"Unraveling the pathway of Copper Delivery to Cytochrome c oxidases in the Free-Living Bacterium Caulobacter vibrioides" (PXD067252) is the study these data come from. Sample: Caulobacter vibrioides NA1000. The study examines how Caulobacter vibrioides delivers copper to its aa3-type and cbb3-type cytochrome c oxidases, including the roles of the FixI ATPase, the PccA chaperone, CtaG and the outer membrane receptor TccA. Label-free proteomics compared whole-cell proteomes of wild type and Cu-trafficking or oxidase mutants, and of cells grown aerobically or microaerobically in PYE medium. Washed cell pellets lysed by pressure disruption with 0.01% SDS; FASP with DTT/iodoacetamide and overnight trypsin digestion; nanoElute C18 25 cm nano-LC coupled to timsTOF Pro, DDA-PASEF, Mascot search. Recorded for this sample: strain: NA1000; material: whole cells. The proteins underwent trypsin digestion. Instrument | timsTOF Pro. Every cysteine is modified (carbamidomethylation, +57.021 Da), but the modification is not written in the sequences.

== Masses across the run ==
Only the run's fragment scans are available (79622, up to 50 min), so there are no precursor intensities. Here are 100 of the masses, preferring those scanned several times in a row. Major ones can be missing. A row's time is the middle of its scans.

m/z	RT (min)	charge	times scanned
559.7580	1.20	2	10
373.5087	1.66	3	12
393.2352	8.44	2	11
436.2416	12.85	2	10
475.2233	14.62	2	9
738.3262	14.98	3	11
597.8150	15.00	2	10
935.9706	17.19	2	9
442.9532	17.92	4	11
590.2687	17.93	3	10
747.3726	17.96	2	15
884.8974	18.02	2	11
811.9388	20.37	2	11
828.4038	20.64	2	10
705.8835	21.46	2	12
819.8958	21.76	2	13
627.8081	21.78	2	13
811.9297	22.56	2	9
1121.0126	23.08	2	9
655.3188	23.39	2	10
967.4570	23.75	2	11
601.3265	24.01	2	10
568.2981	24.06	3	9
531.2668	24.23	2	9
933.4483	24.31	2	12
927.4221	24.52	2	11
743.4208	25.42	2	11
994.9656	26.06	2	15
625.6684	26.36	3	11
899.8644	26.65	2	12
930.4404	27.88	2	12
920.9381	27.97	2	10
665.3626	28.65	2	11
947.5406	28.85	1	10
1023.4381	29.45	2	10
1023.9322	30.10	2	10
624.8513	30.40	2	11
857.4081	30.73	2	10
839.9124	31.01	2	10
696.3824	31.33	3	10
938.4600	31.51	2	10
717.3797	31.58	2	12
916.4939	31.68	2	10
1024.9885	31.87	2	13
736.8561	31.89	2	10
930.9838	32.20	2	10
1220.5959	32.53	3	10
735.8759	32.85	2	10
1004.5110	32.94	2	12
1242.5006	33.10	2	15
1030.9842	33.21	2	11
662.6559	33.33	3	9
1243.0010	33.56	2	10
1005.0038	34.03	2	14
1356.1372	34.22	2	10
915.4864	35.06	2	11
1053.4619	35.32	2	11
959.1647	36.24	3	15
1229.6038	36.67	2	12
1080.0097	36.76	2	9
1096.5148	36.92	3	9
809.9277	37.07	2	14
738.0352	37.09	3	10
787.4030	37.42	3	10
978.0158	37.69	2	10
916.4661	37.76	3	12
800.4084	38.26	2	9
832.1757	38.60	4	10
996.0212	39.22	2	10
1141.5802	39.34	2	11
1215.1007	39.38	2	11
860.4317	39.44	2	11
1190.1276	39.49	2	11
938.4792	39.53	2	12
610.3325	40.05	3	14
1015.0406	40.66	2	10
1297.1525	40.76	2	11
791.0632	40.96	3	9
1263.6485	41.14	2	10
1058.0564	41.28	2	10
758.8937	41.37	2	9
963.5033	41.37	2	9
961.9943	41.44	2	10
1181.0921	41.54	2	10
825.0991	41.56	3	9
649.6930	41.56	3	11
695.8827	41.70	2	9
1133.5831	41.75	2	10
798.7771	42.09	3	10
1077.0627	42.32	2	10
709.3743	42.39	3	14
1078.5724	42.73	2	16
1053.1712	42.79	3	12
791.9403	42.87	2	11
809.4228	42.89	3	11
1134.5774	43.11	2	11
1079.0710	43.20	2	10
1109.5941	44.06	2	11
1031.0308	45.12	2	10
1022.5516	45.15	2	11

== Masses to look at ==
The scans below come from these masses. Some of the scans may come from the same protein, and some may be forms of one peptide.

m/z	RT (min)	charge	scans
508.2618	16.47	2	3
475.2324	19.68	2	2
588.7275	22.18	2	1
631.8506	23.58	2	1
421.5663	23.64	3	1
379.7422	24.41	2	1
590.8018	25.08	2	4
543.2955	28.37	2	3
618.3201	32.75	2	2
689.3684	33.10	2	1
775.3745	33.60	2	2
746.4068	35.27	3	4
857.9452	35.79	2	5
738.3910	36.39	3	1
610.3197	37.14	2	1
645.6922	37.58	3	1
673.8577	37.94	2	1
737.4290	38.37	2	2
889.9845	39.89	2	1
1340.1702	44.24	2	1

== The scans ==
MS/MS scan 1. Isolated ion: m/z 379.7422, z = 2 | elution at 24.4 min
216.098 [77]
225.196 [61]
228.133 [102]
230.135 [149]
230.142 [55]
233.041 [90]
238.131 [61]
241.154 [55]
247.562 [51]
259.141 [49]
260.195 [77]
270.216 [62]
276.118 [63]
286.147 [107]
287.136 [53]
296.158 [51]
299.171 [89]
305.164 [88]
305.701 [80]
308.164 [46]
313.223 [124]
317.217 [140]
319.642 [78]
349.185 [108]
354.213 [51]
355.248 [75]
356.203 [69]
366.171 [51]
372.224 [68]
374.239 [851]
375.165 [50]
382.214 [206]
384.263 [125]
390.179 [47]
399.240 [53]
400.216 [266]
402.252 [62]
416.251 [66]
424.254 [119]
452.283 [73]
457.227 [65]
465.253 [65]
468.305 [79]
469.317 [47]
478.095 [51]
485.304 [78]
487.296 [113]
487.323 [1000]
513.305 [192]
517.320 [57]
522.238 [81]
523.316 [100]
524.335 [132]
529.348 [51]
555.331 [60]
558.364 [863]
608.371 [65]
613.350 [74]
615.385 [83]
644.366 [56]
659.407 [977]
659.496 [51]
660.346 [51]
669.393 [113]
First choice: VTAIGGLK
Confidence: 99%
Interpreted peaks:
216.098 [77] (unknown)
225.196 [61] (unknown)
228.133 [102] (IGG internal)
230.135 [149] (unknown)
230.142 [55] (unknown)
233.041 [90] (unknown)
238.131 [61] (unknown)
241.154 [55] (unknown)
247.562 [51] (unknown)
259.141 [49] (unknown)
260.195 [77] (y2)
270.216 [62] (unknown)
276.118 [63] (unknown)
286.147 [107] (unknown)
287.136 [53] (unknown)
296.158 [51] (unknown)
299.171 [89] (AIGG internal)
305.164 [88] (unknown)
305.701 [80] (unknown)
308.164 [46] (unknown)
313.223 [124] (unknown)
317.217 [140] (y3)
319.642 [78] (unknown)
349.185 [108] (unknown)
354.213 [51] (unknown)
355.248 [75] (unknown)
356.203 [69] (unknown)
366.171 [51] (unknown)
372.224 [68] (unknown)
374.239 [851] (y4)
375.165 [50] (unknown)
382.214 [206] (unknown)
384.263 [125] (unknown)
390.179 [47] (unknown)
399.240 [53] (unknown)
400.216 [266] (unknown)
402.252 [62] (unknown)
416.251 [66] (unknown)
424.254 [119] (b5-H2O)
452.283 [73] (unknown)
457.227 [65] (unknown)
465.253 [65] (unknown)
468.305 [79] (unknown)
469.317 [47] (unknown)
478.095 [51] (unknown)
485.304 [78] (unknown)
487.296 [113] (unknown)
487.323 [1000] (y5)
513.305 [192] (unknown)
517.320 [57] (unknown)
522.238 [81] (unknown)
523.316 [100] (unknown)
524.335 [132] (unknown)
529.348 [51] (unknown)
555.331 [60] (unknown)
558.364 [863] (y6)
608.371 [65] (unknown)
613.350 [74] (unknown)
615.385 [83] (unknown)
644.366 [56] (unknown)
659.407 [977] (y7)
659.496 [51] (unknown)
660.346 [51] (unknown)
669.393 [113] (unknown)

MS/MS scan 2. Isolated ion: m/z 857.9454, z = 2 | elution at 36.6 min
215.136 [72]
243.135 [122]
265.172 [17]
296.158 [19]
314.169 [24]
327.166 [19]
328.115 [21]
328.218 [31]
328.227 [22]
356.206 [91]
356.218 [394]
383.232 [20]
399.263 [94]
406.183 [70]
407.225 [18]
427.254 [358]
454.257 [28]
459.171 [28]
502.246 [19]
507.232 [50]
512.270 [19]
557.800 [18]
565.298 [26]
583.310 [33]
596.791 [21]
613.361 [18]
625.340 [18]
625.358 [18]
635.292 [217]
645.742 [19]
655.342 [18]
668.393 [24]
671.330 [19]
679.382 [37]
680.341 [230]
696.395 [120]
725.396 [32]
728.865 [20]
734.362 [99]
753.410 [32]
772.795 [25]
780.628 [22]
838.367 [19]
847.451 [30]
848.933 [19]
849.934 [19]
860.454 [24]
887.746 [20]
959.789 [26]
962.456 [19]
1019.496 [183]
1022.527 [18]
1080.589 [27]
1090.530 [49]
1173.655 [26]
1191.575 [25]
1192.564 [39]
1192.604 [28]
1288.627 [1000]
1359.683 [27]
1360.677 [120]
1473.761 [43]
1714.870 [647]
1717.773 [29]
First choice: LEIAPTAGDLVQTCAR
Confidence: 99%
Interpreted peaks:
215.136 [72] (a2)
243.135 [122] (b2)
265.172 [17] (unknown)
296.158 [19] (EIA-H2O internal)
314.169 [24] (EIA internal)
327.166 [19] (PTAG internal)
328.115 [21] (unknown)
328.218 [31] (unknown)
328.227 [22] (a3)
356.206 [91] (unknown)
356.218 [394] (b3)
383.232 [20] (unknown)
399.263 [94] (a4)
406.183 [70] (y3)
407.225 [18] (unknown)
427.254 [358] (b4)
454.257 [28] (unknown)
459.171 [28] (unknown)
502.246 [19] (unknown)
507.232 [50] (y4)
512.270 [19] (unknown)
557.800 [18] (unknown)
565.298 [26] (unknown)
583.310 [33] (unknown)
596.791 [21] (unknown)
613.361 [18] (unknown)
625.340 [18] (unknown)
625.358 [18] (b6)
635.292 [217] (y5)
645.742 [19] (unknown)
655.342 [18] (unknown)
668.393 [24] (a7)
671.330 [19] (y13-H2O^2)
679.382 [37] (unknown)
680.341 [230] (y13^2)
696.395 [120] (b7)
725.396 [32] (unknown)
728.865 [20] (unknown)
734.362 [99] (y6)
753.410 [32] (b8)
772.795 [25] (unknown)
780.628 [22] (unknown)
838.367 [19] (unknown)
847.451 [30] (y7)
848.933 [19] (parent-H2O^2)
849.934 [19] (unknown)
860.454 [24] (unknown)
887.746 [20] (unknown)
959.789 [26] (unknown)
962.456 [19] (y8)
1019.496 [183] (y9)
1022.527 [18] (unknown)
1080.589 [27] (b11)
1090.530 [49] (y10)
1173.655 [26] (unknown)
1191.575 [25] (y11)
1192.564 [39] (unknown)
1192.604 [28] (unknown)
1288.627 [1000] (y12)
1359.683 [27] (y13)
1360.677 [120] (unknown)
1473.761 [43] (unknown)
1714.870 [647] (parent)
1717.773 [29] (unknown)

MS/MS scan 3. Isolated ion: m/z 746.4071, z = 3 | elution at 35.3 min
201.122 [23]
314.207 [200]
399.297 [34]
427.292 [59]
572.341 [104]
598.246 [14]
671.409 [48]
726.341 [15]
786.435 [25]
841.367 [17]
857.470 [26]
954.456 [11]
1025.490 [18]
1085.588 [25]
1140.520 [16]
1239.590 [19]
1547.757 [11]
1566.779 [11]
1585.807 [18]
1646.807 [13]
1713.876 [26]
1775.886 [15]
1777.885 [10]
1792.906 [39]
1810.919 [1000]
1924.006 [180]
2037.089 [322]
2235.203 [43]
First choice: TVLIPQENEKDLADVPQTVK
Confidence: 99%
Interpreted peaks:
201.122 [23] (b2)
314.207 [200] (b3)
399.297 [34] (a4)
427.292 [59] (b4)
572.341 [104] (y5)
598.246 [14] (PQENE internal)
671.409 [48] (y6)
726.341 [15] (PQENEK internal)
786.435 [25] (y7)
841.367 [17] (unknown)
857.470 [26] (y8)
954.456 [11] (unknown)
1025.490 [18] (unknown)
1085.588 [25] (y10)
1140.520 [16] (unknown)
1239.590 [19] (unknown)
1547.757 [11] (unknown)
1566.779 [11] (unknown)
1585.807 [18] (y14)
1646.807 [13] (unknown)
1713.876 [26] (y15)
1775.886 [15] (unknown)
1777.885 [10] (unknown)
1792.906 [39] (y16-H2O)
1810.919 [1000] (y16)
1924.006 [180] (y17)
2037.089 [322] (y18)
2235.203 [43] (unknown)

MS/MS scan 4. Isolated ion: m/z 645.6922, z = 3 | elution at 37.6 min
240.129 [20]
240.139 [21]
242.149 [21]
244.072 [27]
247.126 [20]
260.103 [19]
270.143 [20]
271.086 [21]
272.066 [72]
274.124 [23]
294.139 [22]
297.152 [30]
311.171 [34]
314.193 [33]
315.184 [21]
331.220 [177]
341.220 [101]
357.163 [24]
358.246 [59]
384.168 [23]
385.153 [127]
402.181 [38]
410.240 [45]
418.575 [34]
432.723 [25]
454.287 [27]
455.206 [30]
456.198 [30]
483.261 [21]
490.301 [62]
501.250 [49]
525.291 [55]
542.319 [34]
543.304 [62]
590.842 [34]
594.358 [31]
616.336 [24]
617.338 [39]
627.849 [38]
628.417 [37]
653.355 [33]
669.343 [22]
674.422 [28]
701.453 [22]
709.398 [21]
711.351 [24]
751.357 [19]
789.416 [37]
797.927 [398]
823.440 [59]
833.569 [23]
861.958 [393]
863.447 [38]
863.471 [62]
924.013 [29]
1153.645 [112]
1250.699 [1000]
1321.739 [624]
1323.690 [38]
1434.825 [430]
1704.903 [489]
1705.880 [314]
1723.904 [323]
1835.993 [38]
First choice: VIQCLAPAAGLLANPDRR
Confidence: 99%
Interpreted peaks:
240.129 [20] (unknown)
240.139 [21] (unknown)
242.149 [21] (IQ internal)
244.072 [27] (unknown)
247.126 [20] (unknown)
260.103 [19] (unknown)
270.143 [20] (unknown)
271.086 [21] (unknown)
272.066 [72] (unknown)
274.124 [23] (CL internal)
294.139 [22] (unknown)
297.152 [30] (unknown)
311.171 [34] (APAA internal)
314.193 [33] (y2-NH3)
315.184 [21] (unknown)
331.220 [177] (y2)
341.220 [101] (b3)
357.163 [24] (unknown)
358.246 [59] (unknown)
384.168 [23] (unknown)
385.153 [127] (unknown)
402.181 [38] (IQC internal)
410.240 [45] (PAAGL internal)
418.575 [34] (unknown)
432.723 [25] (unknown)
454.287 [27] (unknown)
455.206 [30] (unknown)
456.198 [30] (unknown)
483.261 [21] (unknown)
490.301 [62] (unknown)
501.250 [49] (b4)
525.291 [55] (y4-H2O)
542.319 [34] (unknown)
543.304 [62] (y4)
590.842 [34] (unknown)
594.358 [31] (unknown)
616.336 [24] (unknown)
617.338 [39] (y12-NH3^2)
627.849 [38] (unknown)
628.417 [37] (unknown)
653.355 [33] (unknown)
669.343 [22] (unknown)
674.422 [28] (unknown)
701.453 [22] (unknown)
709.398 [21] (y14-NH3^2)
711.351 [24] (y6-NH3)
751.357 [19] (unknown)
789.416 [37] (y15-NH3^2)
797.927 [398] (y15^2)
823.440 [59] (unknown)
833.569 [23] (unknown)
861.958 [393] (y16^2)
863.447 [38] (unknown)
863.471 [62] (unknown)
924.013 [29] (unknown)
1153.645 [112] (y11)
1250.699 [1000] (y12)
1321.739 [624] (y13)
1323.690 [38] (unknown)
1434.825 [430] (y14)
1704.903 [489] (y16-H2O)
1705.880 [314] (y16-NH3)
1723.904 [323] (unknown)
1835.993 [38] (y17)

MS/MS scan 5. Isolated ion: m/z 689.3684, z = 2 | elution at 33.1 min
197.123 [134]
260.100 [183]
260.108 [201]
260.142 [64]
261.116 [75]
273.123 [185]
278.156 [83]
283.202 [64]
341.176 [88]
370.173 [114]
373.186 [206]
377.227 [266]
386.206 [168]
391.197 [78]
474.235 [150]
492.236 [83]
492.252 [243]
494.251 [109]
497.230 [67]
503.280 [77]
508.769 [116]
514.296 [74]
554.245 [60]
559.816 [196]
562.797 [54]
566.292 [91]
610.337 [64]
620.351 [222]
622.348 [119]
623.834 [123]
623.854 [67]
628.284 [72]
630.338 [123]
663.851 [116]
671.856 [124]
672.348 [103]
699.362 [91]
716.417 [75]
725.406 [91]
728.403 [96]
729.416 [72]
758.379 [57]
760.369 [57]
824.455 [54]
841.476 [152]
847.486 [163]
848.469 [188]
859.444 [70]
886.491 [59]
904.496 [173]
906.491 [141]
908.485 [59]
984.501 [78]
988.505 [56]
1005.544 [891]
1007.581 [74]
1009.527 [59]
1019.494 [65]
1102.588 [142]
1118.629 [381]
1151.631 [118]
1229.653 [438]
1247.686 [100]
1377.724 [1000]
First choice: MQITGNLKDVMK
Confidence: 99%
Interpreted peaks:
197.123 [134] (unknown)
260.100 [183] (unknown)
260.108 [201] (b2)
260.142 [64] (unknown)
261.116 [75] (unknown)
273.123 [185] (TGN internal)
278.156 [83] (y2)
283.202 [64] (unknown)
341.176 [88] (unknown)
370.173 [114] (unknown)
373.186 [206] (b3)
377.227 [266] (y3)
386.206 [168] (ITGN internal)
391.197 [78] (unknown)
474.235 [150] (b4)
492.236 [83] (unknown)
492.252 [243] (y4)
494.251 [109] (unknown)
497.230 [67] (unknown)
503.280 [77] (y9^2)
508.769 [116] (unknown)
514.296 [74] (unknown)
554.245 [60] (unknown)
559.816 [196] (y10^2)
562.797 [54] (unknown)
566.292 [91] (unknown)
610.337 [64] (unknown)
620.351 [222] (y5)
622.348 [119] (unknown)
623.834 [123] (unknown)
623.854 [67] (y11^2)
628.284 [72] (b6-NH3)
630.338 [123] (unknown)
663.851 [116] (unknown)
671.856 [124] (unknown)
672.348 [103] (unknown)
699.362 [91] (unknown)
716.417 [75] (y6-NH3)
725.406 [91] (unknown)
728.403 [96] (unknown)
729.416 [72] (unknown)
758.379 [57] (b7)
760.369 [57] (unknown)
824.455 [54] (unknown)
841.476 [152] (unknown)
847.486 [163] (y7)
848.469 [188] (unknown)
859.444 [70] (unknown)
886.491 [59] (b8)
904.496 [173] (y8)
906.491 [141] (unknown)
908.485 [59] (unknown)
984.501 [78] (b9-NH3)
988.505 [56] (y9-NH3)
1005.544 [891] (y9)
1007.581 [74] (unknown)
1009.527 [59] (unknown)
1019.494 [65] (unknown)
1102.588 [142] (unknown)
1118.629 [381] (y10)
1151.631 [118] (unknown)
1229.653 [438] (y11-NH3)
1247.686 [100] (unknown)
1377.724 [1000] (unknown)

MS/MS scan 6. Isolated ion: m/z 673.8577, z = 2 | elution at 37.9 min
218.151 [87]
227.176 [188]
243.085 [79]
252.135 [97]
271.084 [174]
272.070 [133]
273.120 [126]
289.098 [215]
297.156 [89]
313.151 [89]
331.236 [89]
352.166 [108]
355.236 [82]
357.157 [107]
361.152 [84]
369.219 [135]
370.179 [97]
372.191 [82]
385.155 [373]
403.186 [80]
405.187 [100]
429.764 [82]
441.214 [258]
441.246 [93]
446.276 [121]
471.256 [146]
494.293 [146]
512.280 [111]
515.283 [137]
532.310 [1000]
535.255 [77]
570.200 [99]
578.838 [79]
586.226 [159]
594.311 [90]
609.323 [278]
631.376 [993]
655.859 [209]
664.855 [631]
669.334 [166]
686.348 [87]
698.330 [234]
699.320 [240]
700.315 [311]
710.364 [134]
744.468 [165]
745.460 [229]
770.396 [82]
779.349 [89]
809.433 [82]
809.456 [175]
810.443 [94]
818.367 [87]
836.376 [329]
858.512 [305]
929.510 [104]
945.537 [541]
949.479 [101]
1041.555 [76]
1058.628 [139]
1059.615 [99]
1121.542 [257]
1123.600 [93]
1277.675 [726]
First choice: QCLSNLVSNALK
Confidence: 99%
Interpreted peaks:
218.151 [87] (unknown)
227.176 [188] (unknown)
243.085 [79] (unknown)
252.135 [97] (unknown)
271.084 [174] (b2-H2O)
272.070 [133] (b2-NH3)
273.120 [126] (SNA internal)
289.098 [215] (b2)
297.156 [89] (unknown)
313.151 [89] (unknown)
331.236 [89] (y3)
352.166 [108] (unknown)
355.236 [82] (unknown)
357.157 [107] (unknown)
361.152 [84] (unknown)
369.219 [135] (unknown)
370.179 [97] (unknown)
372.191 [82] (VSNA internal)
385.155 [373] (b3-NH3)
403.186 [80] (unknown)
405.187 [100] (unknown)
429.764 [82] (y8^2)
441.214 [258] (unknown)
441.246 [93] (unknown)
446.276 [121] (unknown)
471.256 [146] (unknown)
494.293 [146] (unknown)
512.280 [111] (unknown)
515.283 [137] (y5-NH3)
532.310 [1000] (y5)
535.255 [77] (unknown)
570.200 [99] (unknown)
578.838 [79] (unknown)
586.226 [159] (b5-NH3)
594.311 [90] (unknown)
609.323 [278] (unknown)
631.376 [993] (y6)
655.859 [209] (unknown)
664.855 [631] (parent-H2O^2)
669.334 [166] (unknown)
686.348 [87] (unknown)
698.330 [234] (b6-H2O)
699.320 [240] (b6-NH3)
700.315 [311] (unknown)
710.364 [134] (unknown)
744.468 [165] (y7)
745.460 [229] (unknown)
770.396 [82] (unknown)
779.349 [89] (unknown)
809.433 [82] (unknown)
809.456 [175] (unknown)
810.443 [94] (unknown)
818.367 [87] (unknown)
836.376 [329] (unknown)
858.512 [305] (y8)
929.510 [104] (unknown)
945.537 [541] (y9)
949.479 [101] (unknown)
1041.555 [76] (unknown)
1058.628 [139] (y10)
1059.615 [99] (unknown)
1121.542 [257] (unknown)
1123.600 [93] (unknown)
1277.675 [726] (unknown)

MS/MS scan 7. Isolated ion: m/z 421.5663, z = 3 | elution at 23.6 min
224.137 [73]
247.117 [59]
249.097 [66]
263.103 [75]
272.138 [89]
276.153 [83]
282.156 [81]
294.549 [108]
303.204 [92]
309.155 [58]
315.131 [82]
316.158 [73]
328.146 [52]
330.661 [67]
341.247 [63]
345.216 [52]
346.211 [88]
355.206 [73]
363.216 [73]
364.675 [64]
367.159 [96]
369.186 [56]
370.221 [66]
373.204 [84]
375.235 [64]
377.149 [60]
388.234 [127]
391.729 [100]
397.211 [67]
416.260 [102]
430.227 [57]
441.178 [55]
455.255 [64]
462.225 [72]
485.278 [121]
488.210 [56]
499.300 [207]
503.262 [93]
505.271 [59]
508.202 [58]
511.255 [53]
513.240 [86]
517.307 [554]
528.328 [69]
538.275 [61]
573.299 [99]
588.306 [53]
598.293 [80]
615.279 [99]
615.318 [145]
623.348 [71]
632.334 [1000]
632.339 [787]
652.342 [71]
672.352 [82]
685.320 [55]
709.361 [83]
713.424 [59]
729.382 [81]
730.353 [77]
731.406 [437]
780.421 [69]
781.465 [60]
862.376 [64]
First choice: VLVVDDHPVNR
Confidence: 90%
Interpreted peaks:
224.137 [73] (unknown)
247.117 [59] (unknown)
249.097 [66] (unknown)
263.103 [75] (unknown)
272.138 [89] (y2-NH3)
276.153 [83] (unknown)
282.156 [81] (unknown)
294.549 [108] (unknown)
303.204 [92] (unknown)
309.155 [58] (unknown)
315.131 [82] (unknown)
316.158 [73] (unknown)
328.146 [52] (unknown)
330.661 [67] (unknown)
341.247 [63] (unknown)
345.216 [52] (unknown)
346.211 [88] (unknown)
355.206 [73] (unknown)
363.216 [73] (unknown)
364.675 [64] (unknown)
367.159 [96] (unknown)
369.186 [56] (y6^2)
370.221 [66] (y3-H2O)
373.204 [84] (unknown)
375.235 [64] (unknown)
377.149 [60] (unknown)
388.234 [127] (y3)
391.729 [100] (unknown)
397.211 [67] (unknown)
416.260 [102] (unknown)
430.227 [57] (unknown)
441.178 [55] (unknown)
455.255 [64] (unknown)
462.225 [72] (unknown)
485.278 [121] (y4)
488.210 [56] (unknown)
499.300 [207] (unknown)
503.262 [93] (unknown)
505.271 [59] (unknown)
508.202 [58] (unknown)
511.255 [53] (unknown)
513.240 [86] (unknown)
517.307 [554] (unknown)
528.328 [69] (unknown)
538.275 [61] (unknown)
573.299 [99] (y10-H2O^2)
588.306 [53] (unknown)
598.293 [80] (unknown)
615.279 [99] (unknown)
615.318 [145] (unknown)
623.348 [71] (b6-H2O)
632.334 [1000] (unknown)
632.339 [787] (unknown)
652.342 [71] (unknown)
672.352 [82] (unknown)
685.320 [55] (unknown)
709.361 [83] (unknown)
713.424 [59] (unknown)
729.382 [81] (unknown)
730.353 [77] (unknown)
731.406 [437] (unknown)
780.421 [69] (unknown)
781.465 [60] (unknown)
862.376 [64] (unknown)

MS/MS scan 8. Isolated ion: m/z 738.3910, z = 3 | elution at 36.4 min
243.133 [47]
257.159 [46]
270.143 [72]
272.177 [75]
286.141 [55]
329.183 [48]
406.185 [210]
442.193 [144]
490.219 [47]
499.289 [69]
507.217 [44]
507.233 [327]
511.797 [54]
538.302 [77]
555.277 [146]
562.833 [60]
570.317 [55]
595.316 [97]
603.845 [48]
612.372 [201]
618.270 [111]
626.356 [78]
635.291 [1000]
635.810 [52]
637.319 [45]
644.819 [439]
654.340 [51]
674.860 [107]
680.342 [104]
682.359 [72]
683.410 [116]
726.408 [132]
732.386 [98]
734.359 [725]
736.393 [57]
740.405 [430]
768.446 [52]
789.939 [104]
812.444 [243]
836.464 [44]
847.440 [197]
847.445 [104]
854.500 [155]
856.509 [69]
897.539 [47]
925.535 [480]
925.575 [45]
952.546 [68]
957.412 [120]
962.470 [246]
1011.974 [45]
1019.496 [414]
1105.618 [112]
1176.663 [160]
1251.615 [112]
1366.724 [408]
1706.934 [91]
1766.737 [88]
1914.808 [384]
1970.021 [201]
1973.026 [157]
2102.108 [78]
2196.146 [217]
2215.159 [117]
Compared with scan 2, this peptide measures about 498.27 Da heavier. The peaks in common include that scan's y3, y4, y5, y6, y7, y8, y9 and y13^2. Shifted by that mass: that scan's b3 to 854.500 (b8 here), b4 to 925.535 (b9 here).
First choice: IEAGKLEIAPTAGDLVQTCAR
Confidence: 99%
Interpreted peaks:
243.133 [47] (b2)
257.159 [46] (AGK internal)
270.143 [72] (APT internal)
272.177 [75] (unknown)
286.141 [55] (GDL internal)
329.183 [48] (VQT internal)
406.185 [210] (y3)
442.193 [144] (PTAGD internal)
490.219 [47] (unknown)
499.289 [69] (b5)
507.217 [44] (unknown)
507.233 [327] (y4)
511.797 [54] (b10^2)
538.302 [77] (unknown)
555.277 [146] (PTAGDL internal)
562.833 [60] (unknown)
570.317 [55] (unknown)
595.316 [97] (unknown)
603.845 [48] (unknown)
612.372 [201] (b6)
618.270 [111] (y5-NH3)
626.356 [78] (b13^2)
635.291 [1000] (y5)
635.810 [52] (y12-H2O^2)
637.319 [45] (unknown)
644.819 [439] (y12^2)
654.340 [51] (unknown)
674.860 [107] (b14-H2O^2)
680.342 [104] (y13^2)
682.359 [72] (unknown)
683.410 [116] (unknown)
726.408 [132] (unknown)
732.386 [98] (parent-H2O^3)
734.359 [725] (y6)
736.393 [57] (unknown)
740.405 [430] (b15^2)
768.446 [52] (unknown)
789.939 [104] (b16^2)
812.444 [243] (unknown)
836.464 [44] (unknown)
847.440 [197] (unknown)
847.445 [104] (y7)
854.500 [155] (b8)
856.509 [69] (unknown)
897.539 [47] (a9)
925.535 [480] (b9)
925.575 [45] (unknown)
952.546 [68] (unknown)
957.412 [120] (unknown)
962.470 [246] (y8)
1011.974 [45] (unknown)
1019.496 [414] (y9)
1105.618 [112] (b11-H2O)
1176.663 [160] (b12-H2O)
1251.615 [112] (unknown)
1366.724 [408] (b14)
1706.934 [91] (b17)
1766.737 [88] (unknown)
1914.808 [384] (unknown)
1970.021 [201] (unknown)
1973.026 [157] (unknown)
2102.108 [78] (unknown)
2196.146 [217] (unknown)
2215.159 [117] (unknown)

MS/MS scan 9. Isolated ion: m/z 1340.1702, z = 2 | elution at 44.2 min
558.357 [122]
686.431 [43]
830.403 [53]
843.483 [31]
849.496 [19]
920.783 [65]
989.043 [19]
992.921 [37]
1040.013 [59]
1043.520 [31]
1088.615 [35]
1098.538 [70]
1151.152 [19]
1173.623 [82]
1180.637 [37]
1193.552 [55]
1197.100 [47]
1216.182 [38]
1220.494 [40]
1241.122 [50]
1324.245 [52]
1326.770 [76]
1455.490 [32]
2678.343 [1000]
First choice: unknown

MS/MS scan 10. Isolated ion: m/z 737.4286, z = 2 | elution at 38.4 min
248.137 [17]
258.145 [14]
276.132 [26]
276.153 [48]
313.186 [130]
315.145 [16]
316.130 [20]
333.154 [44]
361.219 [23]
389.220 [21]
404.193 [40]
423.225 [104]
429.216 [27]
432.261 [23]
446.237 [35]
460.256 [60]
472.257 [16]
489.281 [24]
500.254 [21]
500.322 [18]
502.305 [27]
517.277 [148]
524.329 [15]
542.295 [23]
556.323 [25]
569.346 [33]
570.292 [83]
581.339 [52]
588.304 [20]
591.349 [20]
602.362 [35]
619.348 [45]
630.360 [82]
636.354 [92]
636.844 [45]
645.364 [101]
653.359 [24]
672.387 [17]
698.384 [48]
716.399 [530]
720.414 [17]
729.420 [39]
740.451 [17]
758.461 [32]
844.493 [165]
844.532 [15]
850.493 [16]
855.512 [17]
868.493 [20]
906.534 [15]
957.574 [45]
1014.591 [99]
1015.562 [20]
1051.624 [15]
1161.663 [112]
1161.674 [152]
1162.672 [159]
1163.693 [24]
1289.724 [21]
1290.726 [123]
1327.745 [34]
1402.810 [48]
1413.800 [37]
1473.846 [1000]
First choice: ALQFGIKPPVFEK
Confidence: 99%
Interpreted peaks:
248.137 [17] (QF-CO internal)
258.145 [14] (y2-H2O)
276.132 [26] (QF internal)
276.153 [48] (y2)
313.186 [130] (b3)
315.145 [16] (unknown)
316.130 [20] (unknown)
333.154 [44] (QFG internal)
361.219 [23] (unknown)
389.220 [21] (LQF internal)
404.193 [40] (unknown)
423.225 [104] (y3)
429.216 [27] (unknown)
432.261 [23] (a4)
446.237 [35] (LQFG internal)
460.256 [60] (b4)
472.257 [16] (unknown)
489.281 [24] (a5)
500.254 [21] (b5-NH3)
500.322 [18] (unknown)
502.305 [27] (unknown)
517.277 [148] (b5)
524.329 [15] (unknown)
542.295 [23] (unknown)
556.323 [25] (unknown)
569.346 [33] (unknown)
570.292 [83] (PPVFE internal)
581.339 [52] (y10^2)
588.304 [20] (unknown)
591.349 [20] (b11-NH3^2)
602.362 [35] (a6)
619.348 [45] (y5)
630.360 [82] (b6)
636.354 [92] (y11-H2O^2)
636.844 [45] (y11-NH3^2)
645.364 [101] (y11^2)
653.359 [24] (unknown)
672.387 [17] (unknown)
698.384 [48] (y6-H2O)
716.399 [530] (y6)
720.414 [17] (unknown)
729.420 [39] (unknown)
740.451 [17] (b7-H2O)
758.461 [32] (b7)
844.493 [165] (y7)
844.532 [15] (unknown)
850.493 [16] (unknown)
855.512 [17] (b8)
868.493 [20] (unknown)
906.534 [15] (unknown)
957.574 [45] (y8)
1014.591 [99] (y9)
1015.562 [20] (unknown)
1051.624 [15] (b10)
1161.663 [112] (y10)
1161.674 [152] (unknown)
1162.672 [159] (y10 iso1)
1163.693 [24] (unknown)
1289.724 [21] (y11)
1290.726 [123] (unknown)
1327.745 [34] (b12)
1402.810 [48] (y12)
1413.800 [37] (unknown)
1473.846 [1000] (parent)

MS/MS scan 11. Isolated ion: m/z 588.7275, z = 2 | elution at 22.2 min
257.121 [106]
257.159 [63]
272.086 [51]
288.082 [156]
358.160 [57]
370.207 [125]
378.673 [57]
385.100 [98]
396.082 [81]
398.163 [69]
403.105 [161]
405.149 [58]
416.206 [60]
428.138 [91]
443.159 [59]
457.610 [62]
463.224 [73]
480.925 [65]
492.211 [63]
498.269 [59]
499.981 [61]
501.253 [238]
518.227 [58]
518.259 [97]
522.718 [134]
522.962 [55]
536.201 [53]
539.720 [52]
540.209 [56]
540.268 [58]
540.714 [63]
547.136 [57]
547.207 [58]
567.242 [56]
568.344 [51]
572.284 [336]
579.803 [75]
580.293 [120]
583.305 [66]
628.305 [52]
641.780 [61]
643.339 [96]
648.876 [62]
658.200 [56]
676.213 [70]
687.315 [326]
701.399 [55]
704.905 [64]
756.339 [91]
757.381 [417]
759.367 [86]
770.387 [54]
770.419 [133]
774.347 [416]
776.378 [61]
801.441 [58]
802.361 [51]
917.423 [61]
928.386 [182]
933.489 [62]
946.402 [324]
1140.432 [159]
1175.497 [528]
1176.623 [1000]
First choice: DDGDSDAMLTH
Confidence: 99%
Interpreted peaks:
257.121 [106] (y2)
257.159 [63] (unknown)
272.086 [51] (unknown)
288.082 [156] (b3)
358.160 [57] (unknown)
370.207 [125] (y3)
378.673 [57] (y7-H2O^2)
385.100 [98] (b4-H2O)
396.082 [81] (unknown)
398.163 [69] (unknown)
403.105 [161] (b4)
405.149 [58] (unknown)
416.206 [60] (unknown)
428.138 [91] (unknown)
443.159 [59] (unknown)
457.610 [62] (unknown)
463.224 [73] (unknown)
480.925 [65] (unknown)
492.211 [63] (unknown)
498.269 [59] (unknown)
499.981 [61] (unknown)
501.253 [238] (y4)
518.227 [58] (unknown)
518.259 [97] (unknown)
522.718 [134] (unknown)
522.962 [55] (unknown)
536.201 [53] (unknown)
539.720 [52] (unknown)
540.209 [56] (unknown)
540.268 [58] (unknown)
540.714 [63] (unknown)
547.136 [57] (unknown)
547.207 [58] (unknown)
567.242 [56] (unknown)
568.344 [51] (unknown)
572.284 [336] (y5)
579.803 [75] (unknown)
580.293 [120] (unknown)
583.305 [66] (unknown)
628.305 [52] (unknown)
641.780 [61] (unknown)
643.339 [96] (unknown)
648.876 [62] (unknown)
658.200 [56] (b7-H2O)
676.213 [70] (b7)
687.315 [326] (y6)
701.399 [55] (unknown)
704.905 [64] (unknown)
756.339 [91] (y7-H2O)
757.381 [417] (unknown)
759.367 [86] (unknown)
770.387 [54] (unknown)
770.419 [133] (unknown)
774.347 [416] (y7)
776.378 [61] (unknown)
801.441 [58] (unknown)
802.361 [51] (unknown)
917.423 [61] (unknown)
928.386 [182] (y9-H2O)
933.489 [62] (unknown)
946.402 [324] (y9)
1140.432 [159] (unknown)
1175.497 [528] (unknown)
1176.623 [1000] (unknown)

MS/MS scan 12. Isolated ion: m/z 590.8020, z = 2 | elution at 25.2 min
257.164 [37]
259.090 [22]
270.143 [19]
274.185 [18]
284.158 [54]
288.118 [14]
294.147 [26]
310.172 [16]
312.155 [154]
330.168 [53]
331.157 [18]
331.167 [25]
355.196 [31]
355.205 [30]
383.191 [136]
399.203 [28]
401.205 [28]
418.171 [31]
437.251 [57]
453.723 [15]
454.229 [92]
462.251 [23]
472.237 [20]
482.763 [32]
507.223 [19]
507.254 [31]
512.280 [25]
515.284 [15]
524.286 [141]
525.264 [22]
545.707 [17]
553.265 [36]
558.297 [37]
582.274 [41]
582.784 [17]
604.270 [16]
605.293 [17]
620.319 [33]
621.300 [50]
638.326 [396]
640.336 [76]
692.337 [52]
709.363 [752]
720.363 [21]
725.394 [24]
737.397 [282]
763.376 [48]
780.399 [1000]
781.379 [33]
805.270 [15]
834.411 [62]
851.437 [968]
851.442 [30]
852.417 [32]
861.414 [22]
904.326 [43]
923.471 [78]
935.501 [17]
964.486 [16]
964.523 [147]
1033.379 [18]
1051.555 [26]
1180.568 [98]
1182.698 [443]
First choice: ESIAAANSYVR
Confidence: 99%
Interpreted peaks:
257.164 [37] (y2-NH3)
259.090 [22] (unknown)
270.143 [19] (unknown)
274.185 [18] (y2)
284.158 [54] (unknown)
288.118 [14] (unknown)
294.147 [26] (unknown)
310.172 [16] (unknown)
312.155 [154] (b3-H2O)
330.168 [53] (b3)
331.157 [18] (unknown)
331.167 [25] (unknown)
355.196 [31] (unknown)
355.205 [30] (unknown)
383.191 [136] (b4-H2O)
399.203 [28] (unknown)
401.205 [28] (b4)
418.171 [31] (unknown)
437.251 [57] (y3)
453.723 [15] (unknown)
454.229 [92] (b5-H2O)
462.251 [23] (unknown)
472.237 [20] (b5)
482.763 [32] (y9^2)
507.223 [19] (unknown)
507.254 [31] (y4-NH3)
512.280 [25] (unknown)
515.284 [15] (unknown)
524.286 [141] (y4)
525.264 [22] (b6-H2O)
545.707 [17] (unknown)
553.265 [36] (unknown)
558.297 [37] (unknown)
582.274 [41] (unknown)
582.784 [17] (unknown)
604.270 [16] (unknown)
605.293 [17] (unknown)
620.319 [33] (y5-H2O)
621.300 [50] (y5-NH3)
638.326 [396] (y5)
640.336 [76] (unknown)
692.337 [52] (y6-NH3)
709.363 [752] (y6)
720.363 [21] (unknown)
725.394 [24] (unknown)
737.397 [282] (unknown)
763.376 [48] (y7-NH3)
780.399 [1000] (y7)
781.379 [33] (unknown)
805.270 [15] (unknown)
834.411 [62] (y8-NH3)
851.437 [968] (y8)
851.442 [30] (unknown)
852.417 [32] (unknown)
861.414 [22] (unknown)
904.326 [43] (unknown)
923.471 [78] (unknown)
935.501 [17] (unknown)
964.486 [16] (unknown)
964.523 [147] (y9)
1033.379 [18] (unknown)
1051.555 [26] (y10)
1180.568 [98] (unknown)
1182.698 [443] (unknown)
Likely co-fragmented peptide: EEWPQLHDK (2+, m/z 591.28): 259.090 is b2 | 512.280 is y4 | 640.336 is y5 | 737.397 is y6 | 923.471 is y7

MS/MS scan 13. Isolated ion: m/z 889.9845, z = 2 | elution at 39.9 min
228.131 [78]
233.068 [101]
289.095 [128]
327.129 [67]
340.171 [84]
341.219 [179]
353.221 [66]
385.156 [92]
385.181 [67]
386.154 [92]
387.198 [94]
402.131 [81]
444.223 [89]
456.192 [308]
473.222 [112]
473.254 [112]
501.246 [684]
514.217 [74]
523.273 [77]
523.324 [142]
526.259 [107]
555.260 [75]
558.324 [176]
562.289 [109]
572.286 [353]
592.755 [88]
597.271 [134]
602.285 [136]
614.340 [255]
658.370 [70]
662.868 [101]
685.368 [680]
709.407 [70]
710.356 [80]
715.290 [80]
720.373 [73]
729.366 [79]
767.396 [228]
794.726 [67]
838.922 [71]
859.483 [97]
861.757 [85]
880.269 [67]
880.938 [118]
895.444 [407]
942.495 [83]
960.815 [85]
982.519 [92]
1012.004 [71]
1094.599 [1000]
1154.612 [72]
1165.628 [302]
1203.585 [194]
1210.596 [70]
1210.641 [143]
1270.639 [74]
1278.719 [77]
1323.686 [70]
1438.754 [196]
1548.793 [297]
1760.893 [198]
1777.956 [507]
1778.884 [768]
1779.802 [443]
Against scan 4, the neutral mass is about 156.10 Da lighter. Shared peaks include that scan's b3 and b4. Moved by the same mass: scan 4's y4 to 387.198 (y3 here), y13 to 1165.628 (y12 here).
First choice: VIQCLAPAAGLLANPDR
Confidence: 99%
Interpreted peaks:
228.131 [78] (unknown)
233.068 [101] (unknown)
289.095 [128] (unknown)
327.129 [67] (NPD internal)
340.171 [84] (unknown)
341.219 [179] (b3)
353.221 [66] (unknown)
385.156 [92] (unknown)
385.181 [67] (unknown)
386.154 [92] (unknown)
387.198 [94] (y3)
402.131 [81] (unknown)
444.223 [89] (unknown)
456.192 [308] (unknown)
473.222 [112] (unknown)
473.254 [112] (a4)
501.246 [684] (b4)
514.217 [74] (unknown)
523.273 [77] (unknown)
523.324 [142] (PAAGLL internal)
526.259 [107] (unknown)
555.260 [75] (unknown)
558.324 [176] (unknown)
562.289 [109] (unknown)
572.286 [353] (unknown)
592.755 [88] (unknown)
597.271 [134] (unknown)
602.285 [136] (unknown)
614.340 [255] (b5)
658.370 [70] (unknown)
662.868 [101] (unknown)
685.368 [680] (b6)
709.407 [70] (unknown)
710.356 [80] (unknown)
715.290 [80] (unknown)
720.373 [73] (unknown)
729.366 [79] (unknown)
767.396 [228] (unknown)
794.726 [67] (unknown)
838.922 [71] (unknown)
859.483 [97] (unknown)
861.757 [85] (unknown)
880.269 [67] (unknown)
880.938 [118] (unknown)
895.444 [407] (unknown)
942.495 [83] (unknown)
960.815 [85] (unknown)
982.519 [92] (unknown)
1012.004 [71] (unknown)
1094.599 [1000] (b11)
1154.612 [72] (unknown)
1165.628 [302] (y12)
1203.585 [194] (unknown)
1210.596 [70] (unknown)
1210.641 [143] (unknown)
1270.639 [74] (unknown)
1278.719 [77] (b13)
1323.686 [70] (unknown)
1438.754 [196] (y14)
1548.793 [297] (y15-H2O)
1760.893 [198] (unknown)
1777.956 [507] (unknown)
1778.884 [768] (unknown)
1779.802 [443] (unknown)

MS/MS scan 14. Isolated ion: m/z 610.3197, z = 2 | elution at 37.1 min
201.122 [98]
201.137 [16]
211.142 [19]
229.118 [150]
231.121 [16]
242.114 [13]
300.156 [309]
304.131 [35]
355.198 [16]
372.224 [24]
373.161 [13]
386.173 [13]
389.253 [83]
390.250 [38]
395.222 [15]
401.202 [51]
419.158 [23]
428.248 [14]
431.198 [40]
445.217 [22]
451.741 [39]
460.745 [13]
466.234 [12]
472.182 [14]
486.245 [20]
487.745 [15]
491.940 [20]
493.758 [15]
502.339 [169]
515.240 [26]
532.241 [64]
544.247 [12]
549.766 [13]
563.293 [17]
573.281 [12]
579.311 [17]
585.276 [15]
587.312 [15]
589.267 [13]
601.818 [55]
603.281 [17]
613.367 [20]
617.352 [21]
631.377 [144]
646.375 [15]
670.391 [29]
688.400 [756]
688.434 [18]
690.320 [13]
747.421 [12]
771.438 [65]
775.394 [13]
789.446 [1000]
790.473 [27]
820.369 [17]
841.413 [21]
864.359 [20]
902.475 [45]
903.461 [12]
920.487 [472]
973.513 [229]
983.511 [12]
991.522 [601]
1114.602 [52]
First choice: DIAMTGEITLR
Confidence: 99%
Interpreted peaks:
201.122 [98] (a2)
201.137 [16] (unknown)
211.142 [19] (unknown)
229.118 [150] (b2)
231.121 [16] (unknown)
242.114 [13] (unknown)
300.156 [309] (b3)
304.131 [35] (AMT internal)
355.198 [16] (unknown)
372.224 [24] (y3-NH3)
373.161 [13] (unknown)
386.173 [13] (unknown)
389.253 [83] (y3)
390.250 [38] (unknown)
395.222 [15] (y7^2)
401.202 [51] (TGEI internal)
419.158 [23] (MTGE internal)
428.248 [14] (unknown)
431.198 [40] (b4)
445.217 [22] (unknown)
451.741 [39] (y8-H2O^2)
460.745 [13] (y8^2)
466.234 [12] (unknown)
472.182 [14] (unknown)
486.245 [20] (unknown)
487.745 [15] (y9-NH3^2)
491.940 [20] (unknown)
493.758 [15] (unknown)
502.339 [169] (y4)
515.240 [26] (unknown)
532.241 [64] (b5)
544.247 [12] (unknown)
549.766 [13] (unknown)
563.293 [17] (unknown)
573.281 [12] (unknown)
579.311 [17] (unknown)
585.276 [15] (unknown)
587.312 [15] (unknown)
589.267 [13] (b6)
601.818 [55] (parent-NH3^2)
603.281 [17] (unknown)
613.367 [20] (y5-H2O)
617.352 [21] (unknown)
631.377 [144] (y5)
646.375 [15] (unknown)
670.391 [29] (y6-H2O)
688.400 [756] (y6)
688.434 [18] (unknown)
690.320 [13] (unknown)
747.421 [12] (unknown)
771.438 [65] (y7-H2O)
775.394 [13] (unknown)
789.446 [1000] (y7)
790.473 [27] (unknown)
820.369 [17] (unknown)
841.413 [21] (unknown)
864.359 [20] (unknown)
902.475 [45] (y8-H2O)
903.461 [12] (y8-NH3)
920.487 [472] (y8)
973.513 [229] (y9-H2O)
983.511 [12] (unknown)
991.522 [601] (y9)
1114.602 [52] (unknown)

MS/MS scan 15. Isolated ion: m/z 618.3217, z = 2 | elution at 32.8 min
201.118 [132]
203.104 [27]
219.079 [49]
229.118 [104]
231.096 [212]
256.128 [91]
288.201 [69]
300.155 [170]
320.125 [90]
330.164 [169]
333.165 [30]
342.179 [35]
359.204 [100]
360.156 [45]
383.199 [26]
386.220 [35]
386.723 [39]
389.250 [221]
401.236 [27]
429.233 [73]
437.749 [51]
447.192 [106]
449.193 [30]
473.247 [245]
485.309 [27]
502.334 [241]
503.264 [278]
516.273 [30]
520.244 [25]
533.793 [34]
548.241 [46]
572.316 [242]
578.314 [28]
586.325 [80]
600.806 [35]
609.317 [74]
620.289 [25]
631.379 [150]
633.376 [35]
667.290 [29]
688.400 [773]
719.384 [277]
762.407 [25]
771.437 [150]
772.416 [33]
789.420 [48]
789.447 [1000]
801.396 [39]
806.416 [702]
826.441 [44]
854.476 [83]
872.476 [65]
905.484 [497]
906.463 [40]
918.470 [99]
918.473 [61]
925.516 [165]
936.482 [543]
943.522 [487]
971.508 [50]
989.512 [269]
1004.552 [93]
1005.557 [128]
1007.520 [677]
Against scan 14, this peptide measures about 16.00 Da heavier. The peaks in common include that scan's b2, b3, y3, y4, y5, y6 and y7. Shifted by that mass: that scan's b4 to 447.192, b5 to 548.241, y8 to 936.482, y9 to 1007.520.
First choice: DIAM[+15.9949]TGEITLR
Confidence: 99%
Interpreted peaks:
201.118 [132] (unknown)
203.104 [27] (unknown)
219.079 [49] (AM[+15.9949] internal)
229.118 [104] (b2)
231.096 [212] (unknown)
256.128 [91] (unknown)
288.201 [69] (y2)
300.155 [170] (b3)
320.125 [90] (AM[+15.9949]T internal)
330.164 [169] (unknown)
333.165 [30] (unknown)
342.179 [35] (unknown)
359.204 [100] (unknown)
360.156 [45] (unknown)
383.199 [26] (unknown)
386.220 [35] (y7-H2O^2)
386.723 [39] (unknown)
389.250 [221] (y3)
401.236 [27] (unknown)
429.233 [73] (unknown)
437.749 [51] (unknown)
447.192 [106] (b4)
449.193 [30] (unknown)
473.247 [245] (unknown)
485.309 [27] (y4-NH3)
502.334 [241] (y4)
503.264 [278] (unknown)
516.273 [30] (unknown)
520.244 [25] (a5)
533.793 [34] (unknown)
548.241 [46] (b5)
572.316 [242] (unknown)
578.314 [28] (unknown)
586.325 [80] (unknown)
600.806 [35] (unknown)
609.317 [74] (parent-H2O^2)
620.289 [25] (unknown)
631.379 [150] (y5)
633.376 [35] (unknown)
667.290 [29] (unknown)
688.400 [773] (y6)
719.384 [277] (unknown)
762.407 [25] (unknown)
771.437 [150] (y7-H2O)
772.416 [33] (y7-NH3)
789.420 [48] (unknown)
789.447 [1000] (y7)
801.396 [39] (unknown)
806.416 [702] (unknown)
826.441 [44] (unknown)
854.476 [83] (unknown)
872.476 [65] (unknown)
905.484 [497] (unknown)
906.463 [40] (unknown)
918.470 [99] (y8-H2O)
918.473 [61] (unknown)
925.516 [165] (unknown)
936.482 [543] (y8)
943.522 [487] (y9-CH4SO)
971.508 [50] (unknown)
989.512 [269] (y9-H2O)
1004.552 [93] (unknown)
1005.557 [128] (unknown)
1007.520 [677] (y9)

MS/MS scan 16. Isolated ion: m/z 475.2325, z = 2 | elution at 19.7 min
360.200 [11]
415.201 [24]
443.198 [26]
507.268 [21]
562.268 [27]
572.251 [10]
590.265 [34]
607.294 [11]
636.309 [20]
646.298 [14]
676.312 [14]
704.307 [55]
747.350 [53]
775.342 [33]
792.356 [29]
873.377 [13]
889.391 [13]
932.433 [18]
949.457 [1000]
First choice: no confident match

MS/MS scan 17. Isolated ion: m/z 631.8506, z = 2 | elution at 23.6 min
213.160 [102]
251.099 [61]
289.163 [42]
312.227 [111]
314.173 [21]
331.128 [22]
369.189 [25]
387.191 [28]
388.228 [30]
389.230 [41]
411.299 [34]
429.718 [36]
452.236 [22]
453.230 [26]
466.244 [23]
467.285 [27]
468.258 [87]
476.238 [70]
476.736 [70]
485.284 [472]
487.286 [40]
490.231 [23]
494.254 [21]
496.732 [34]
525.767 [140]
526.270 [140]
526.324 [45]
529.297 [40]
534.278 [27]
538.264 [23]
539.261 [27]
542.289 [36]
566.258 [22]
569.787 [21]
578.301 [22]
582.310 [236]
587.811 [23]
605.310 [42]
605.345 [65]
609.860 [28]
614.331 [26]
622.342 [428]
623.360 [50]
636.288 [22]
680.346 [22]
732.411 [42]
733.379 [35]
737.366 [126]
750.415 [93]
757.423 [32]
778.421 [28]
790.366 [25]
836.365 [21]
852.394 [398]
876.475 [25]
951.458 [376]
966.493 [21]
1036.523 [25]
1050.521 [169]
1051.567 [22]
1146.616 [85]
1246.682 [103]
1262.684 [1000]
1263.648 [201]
The same neutral mass as scan 7, at another charge and at about the same time. Recurring here: that scan's y3, y4 and y6^2.
First choice: VLVVDDHPVNR
Confidence: 99%
Interpreted peaks:
213.160 [102] (b2)
251.099 [61] (unknown)
289.163 [42] (y2)
312.227 [111] (b3)
314.173 [21] (VVD internal)
331.128 [22] (unknown)
369.189 [25] (y6^2)
387.191 [28] (unknown)
388.228 [30] (y3)
389.230 [41] (unknown)
411.299 [34] (b4)
429.718 [36] (unknown)
452.236 [22] (unknown)
453.230 [26] (unknown)
466.244 [23] (unknown)
467.285 [27] (unknown)
468.258 [87] (y4-NH3)
476.238 [70] (y8^2)
476.736 [70] (y8^2 iso1)
485.284 [472] (y4)
487.286 [40] (unknown)
490.231 [23] (unknown)
494.254 [21] (unknown)
496.732 [34] (unknown)
525.767 [140] (y9^2)
526.270 [140] (y9^2 iso1)
526.324 [45] (b5)
529.297 [40] (unknown)
534.278 [27] (unknown)
538.264 [23] (unknown)
539.261 [27] (unknown)
542.289 [36] (unknown)
566.258 [22] (unknown)
569.787 [21] (unknown)
578.301 [22] (unknown)
582.310 [236] (y10^2)
587.811 [23] (unknown)
605.310 [42] (y5-NH3)
605.345 [65] (unknown)
609.860 [28] (unknown)
614.331 [26] (unknown)
622.342 [428] (y5)
623.360 [50] (unknown)
636.288 [22] (unknown)
680.346 [22] (unknown)
732.411 [42] (unknown)
733.379 [35] (unknown)
737.366 [126] (y6)
750.415 [93] (a7)
757.423 [32] (unknown)
778.421 [28] (b7)
790.366 [25] (unknown)
836.365 [21] (unknown)
852.394 [398] (y7)
876.475 [25] (unknown)
951.458 [376] (y8)
966.493 [21] (unknown)
1036.523 [25] (unknown)
1050.521 [169] (y9)
1051.567 [22] (unknown)
1146.616 [85] (unknown)
1246.682 [103] (unknown)
1262.684 [1000] (parent)
1263.648 [201] (unknown)

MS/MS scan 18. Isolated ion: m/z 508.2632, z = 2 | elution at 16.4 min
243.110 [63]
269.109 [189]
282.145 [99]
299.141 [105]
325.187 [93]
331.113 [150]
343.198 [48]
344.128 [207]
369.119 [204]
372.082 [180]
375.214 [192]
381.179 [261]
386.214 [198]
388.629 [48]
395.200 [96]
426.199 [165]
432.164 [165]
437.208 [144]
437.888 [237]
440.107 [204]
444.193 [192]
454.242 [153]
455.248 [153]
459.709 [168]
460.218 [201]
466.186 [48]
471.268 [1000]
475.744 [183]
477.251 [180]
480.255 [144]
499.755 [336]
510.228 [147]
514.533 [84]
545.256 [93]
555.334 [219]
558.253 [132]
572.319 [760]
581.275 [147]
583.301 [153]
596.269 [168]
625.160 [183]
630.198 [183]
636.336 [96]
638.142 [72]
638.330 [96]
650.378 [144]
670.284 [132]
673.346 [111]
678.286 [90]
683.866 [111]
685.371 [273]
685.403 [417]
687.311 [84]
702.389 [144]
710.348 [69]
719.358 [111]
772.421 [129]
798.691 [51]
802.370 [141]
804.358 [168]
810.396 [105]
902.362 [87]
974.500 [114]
First choice: SDQLTPAQR
Confidence: 90%
Interpreted peaks:
243.110 [63] (unknown)
269.109 [189] (unknown)
282.145 [99] (unknown)
299.141 [105] (unknown)
325.187 [93] (unknown)
331.113 [150] (unknown)
343.198 [48] (y6^2)
344.128 [207] (unknown)
369.119 [204] (unknown)
372.082 [180] (unknown)
375.214 [192] (unknown)
381.179 [261] (unknown)
386.214 [198] (unknown)
388.629 [48] (unknown)
395.200 [96] (unknown)
426.199 [165] (b4-H2O)
432.164 [165] (unknown)
437.208 [144] (unknown)
437.888 [237] (unknown)
440.107 [204] (unknown)
444.193 [192] (unknown)
454.242 [153] (y4-NH3)
455.248 [153] (unknown)
459.709 [168] (unknown)
460.218 [201] (unknown)
466.186 [48] (unknown)
471.268 [1000] (y4)
475.744 [183] (unknown)
477.251 [180] (unknown)
480.255 [144] (unknown)
499.755 [336] (parent-NH3^2)
510.228 [147] (unknown)
514.533 [84] (unknown)
545.256 [93] (b5)
555.334 [219] (unknown)
558.253 [132] (unknown)
572.319 [760] (y5)
581.275 [147] (unknown)
583.301 [153] (unknown)
596.269 [168] (unknown)
625.160 [183] (unknown)
630.198 [183] (unknown)
636.336 [96] (unknown)
638.142 [72] (unknown)
638.330 [96] (unknown)
650.378 [144] (unknown)
670.284 [132] (unknown)
673.346 [111] (unknown)
678.286 [90] (unknown)
683.866 [111] (unknown)
685.371 [273] (unknown)
685.403 [417] (y6)
687.311 [84] (unknown)
702.389 [144] (unknown)
710.348 [69] (unknown)
719.358 [111] (unknown)
772.421 [129] (unknown)
798.691 [51] (unknown)
802.370 [141] (unknown)
804.358 [168] (unknown)
810.396 [105] (unknown)
902.362 [87] (unknown)
974.500 [114] (unknown)

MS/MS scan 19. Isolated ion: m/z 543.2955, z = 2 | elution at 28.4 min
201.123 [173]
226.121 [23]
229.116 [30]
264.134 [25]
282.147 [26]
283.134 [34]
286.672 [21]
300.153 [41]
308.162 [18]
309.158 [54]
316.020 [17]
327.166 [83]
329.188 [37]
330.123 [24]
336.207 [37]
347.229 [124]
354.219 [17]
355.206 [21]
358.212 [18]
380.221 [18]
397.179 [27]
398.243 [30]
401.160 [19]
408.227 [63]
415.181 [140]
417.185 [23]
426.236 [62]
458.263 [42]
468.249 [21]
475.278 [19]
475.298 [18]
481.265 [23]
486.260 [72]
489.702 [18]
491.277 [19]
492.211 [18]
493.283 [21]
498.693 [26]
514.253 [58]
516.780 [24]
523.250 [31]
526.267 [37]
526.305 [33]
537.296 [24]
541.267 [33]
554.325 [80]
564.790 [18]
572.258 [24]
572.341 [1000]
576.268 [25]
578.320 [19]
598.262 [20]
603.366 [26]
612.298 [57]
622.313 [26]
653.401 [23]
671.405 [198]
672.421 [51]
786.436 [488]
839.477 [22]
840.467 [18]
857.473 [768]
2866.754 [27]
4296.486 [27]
Relative to scan 3, this peptide measures about 1151.62 Da lighter. Shared peaks include that scan's y5, y6, y7 and y8.
First choice: DLADVPQTVK
Confidence: 99%
Interpreted peaks:
201.123 [173] (a2)
226.121 [23] (unknown)
229.116 [30] (b2)
264.134 [25] (unknown)
282.147 [26] (b3-H2O)
283.134 [34] (unknown)
286.672 [21] (y5^2)
300.153 [41] (b3)
308.162 [18] (unknown)
309.158 [54] (PQT-H2O internal)
316.020 [17] (unknown)
327.166 [83] (PQT internal)
329.188 [37] (unknown)
330.123 [24] (unknown)
336.207 [37] (y6^2)
347.229 [124] (y3)
354.219 [17] (unknown)
355.206 [21] (unknown)
358.212 [18] (unknown)
380.221 [18] (unknown)
397.179 [27] (b4-H2O)
398.243 [30] (unknown)
401.160 [19] (unknown)
408.227 [63] (unknown)
415.181 [140] (b4)
417.185 [23] (unknown)
426.236 [62] (VPQT internal)
458.263 [42] (y4-NH3)
468.249 [21] (unknown)
475.278 [19] (unknown)
475.298 [18] (unknown)
481.265 [23] (unknown)
486.260 [72] (unknown)
489.702 [18] (unknown)
491.277 [19] (unknown)
492.211 [18] (unknown)
493.283 [21] (unknown)
498.693 [26] (unknown)
514.253 [58] (b5)
516.780 [24] (unknown)
523.250 [31] (unknown)
526.267 [37] (unknown)
526.305 [33] (unknown)
537.296 [24] (unknown)
541.267 [33] (unknown)
554.325 [80] (y5-H2O)
564.790 [18] (unknown)
572.258 [24] (unknown)
572.341 [1000] (y5)
576.268 [25] (unknown)
578.320 [19] (unknown)
598.262 [20] (unknown)
603.366 [26] (unknown)
612.298 [57] (unknown)
622.313 [26] (unknown)
653.401 [23] (y6-H2O)
671.405 [198] (y6)
672.421 [51] (unknown)
786.436 [488] (y7)
839.477 [22] (y8-H2O)
840.467 [18] (unknown)
857.473 [768] (y8)
2866.754 [27] (unknown)
4296.486 [27] (unknown)

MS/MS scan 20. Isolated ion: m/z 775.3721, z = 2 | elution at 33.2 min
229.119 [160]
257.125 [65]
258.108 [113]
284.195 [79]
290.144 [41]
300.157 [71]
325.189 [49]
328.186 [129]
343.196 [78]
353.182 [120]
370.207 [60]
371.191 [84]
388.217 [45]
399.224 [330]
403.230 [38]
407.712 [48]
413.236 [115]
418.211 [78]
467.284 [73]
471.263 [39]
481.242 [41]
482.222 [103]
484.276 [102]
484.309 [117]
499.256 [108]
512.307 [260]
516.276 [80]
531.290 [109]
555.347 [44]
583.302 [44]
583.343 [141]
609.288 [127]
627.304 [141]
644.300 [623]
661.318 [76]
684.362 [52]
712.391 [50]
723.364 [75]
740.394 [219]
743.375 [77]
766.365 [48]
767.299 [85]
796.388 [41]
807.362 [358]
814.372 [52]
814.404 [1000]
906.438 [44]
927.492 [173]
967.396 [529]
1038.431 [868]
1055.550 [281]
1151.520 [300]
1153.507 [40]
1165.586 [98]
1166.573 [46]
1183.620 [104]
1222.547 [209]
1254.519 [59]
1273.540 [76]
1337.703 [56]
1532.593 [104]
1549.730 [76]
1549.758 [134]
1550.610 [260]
First choice: VEVALACYPEAGDR
Confidence: 99%
Interpreted peaks:
229.119 [160] (b2)
257.125 [65] (unknown)
258.108 [113] (EAG internal)
284.195 [79] (VAL internal)
290.144 [41] (y2)
300.157 [71] (EVA internal)
325.189 [49] (unknown)
328.186 [129] (b3)
343.196 [78] (unknown)
353.182 [120] (unknown)
370.207 [60] (unknown)
371.191 [84] (unknown)
388.217 [45] (unknown)
399.224 [330] (b4)
403.230 [38] (unknown)
407.712 [48] (unknown)
413.236 [115] (EVAL internal)
418.211 [78] (y4)
467.284 [73] (unknown)
471.263 [39] (unknown)
481.242 [41] (unknown)
482.222 [103] (unknown)
484.276 [102] (unknown)
484.309 [117] (a5)
499.256 [108] (unknown)
512.307 [260] (b5)
516.276 [80] (unknown)
531.290 [109] (unknown)
555.347 [44] (a6)
583.302 [44] (unknown)
583.343 [141] (b6)
609.288 [127] (unknown)
627.304 [141] (unknown)
644.300 [623] (y6)
661.318 [76] (y12^2)
684.362 [52] (unknown)
712.391 [50] (unknown)
723.364 [75] (unknown)
740.394 [219] (unknown)
743.375 [77] (b7)
766.365 [48] (parent-H2O^2)
767.299 [85] (unknown)
796.388 [41] (unknown)
807.362 [358] (y7)
814.372 [52] (unknown)
814.404 [1000] (unknown)
906.438 [44] (b8)
927.492 [173] (unknown)
967.396 [529] (y8)
1038.431 [868] (y9)
1055.550 [281] (unknown)
1151.520 [300] (y10)
1153.507 [40] (unknown)
1165.586 [98] (unknown)
1166.573 [46] (unknown)
1183.620 [104] (unknown)
1222.547 [209] (y11)
1254.519 [59] (unknown)
1273.540 [76] (unknown)
1337.703 [56] (unknown)
1532.593 [104] (unknown)
1549.730 [76] (parent)
1549.758 [134] (unknown)
1550.610 [260] (unknown)

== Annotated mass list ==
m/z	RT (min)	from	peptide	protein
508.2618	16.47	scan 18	SDQLTPAQR	histidine kinase (A0A0H3CCG2)
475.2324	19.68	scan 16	unlabelled	-
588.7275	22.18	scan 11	DDGDSDAMLTH	lon
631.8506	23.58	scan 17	VLVVDDHPVNR	histidine kinase (A0A0H3CCG2)
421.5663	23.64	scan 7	VLVVDDHPVNR	histidine kinase (A0A0H3CCG2)
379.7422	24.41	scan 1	VTAIGGLK	lon
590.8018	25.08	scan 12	ESIAAANSYVR	lon
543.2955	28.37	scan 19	DLADVPQTVK	lon
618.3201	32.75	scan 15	DIAM[+15.9949]TGEITLR	lon
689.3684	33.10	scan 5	MQITGNLKDVMK	lon
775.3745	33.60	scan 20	VEVALACYPEAGDR	histidine kinase (A0A0H3CCG2)
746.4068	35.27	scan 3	TVLIPQENEKDLADVPQTVK	lon
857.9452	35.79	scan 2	LEIAPTAGDLVQTCAR	histidine kinase (A0A0H3CCG2)
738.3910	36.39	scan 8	IEAGKLEIAPTAGDLVQTCAR	histidine kinase (A0A0H3CCG2)
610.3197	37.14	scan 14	DIAMTGEITLR	lon
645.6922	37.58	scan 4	VIQCLAPAAGLLANPDRR	histidine kinase (A0A0H3CCG2)
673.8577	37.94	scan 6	QCLSNLVSNALK	histidine kinase (A0A0H3CCG2)
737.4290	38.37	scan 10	ALQFGIKPPVFEK	lon
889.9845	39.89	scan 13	VIQCLAPAAGLLANPDR	histidine kinase (A0A0H3CCG2)
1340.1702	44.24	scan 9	unlabelled	-

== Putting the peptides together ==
- Scans 1, 3, 5, 10, 11, 12, 14, 15 and 19: 8 peptides of Lon protease (lon, B8GX12). These scans cover residues 619-641, 644-656, 695-705, 708-715, 728-747 and 789-799 of its 799 residues.
- Scans 2, 4, 6, 7, 8, 13, 17, 18 and 20: 8 peptides of histidine kinase (CCNA_03171, A0A0H3CCG2). These scans cover residues 287-304, 492-500, 526-546, 583-594, 601-614 and 720-730 of its 850 residues.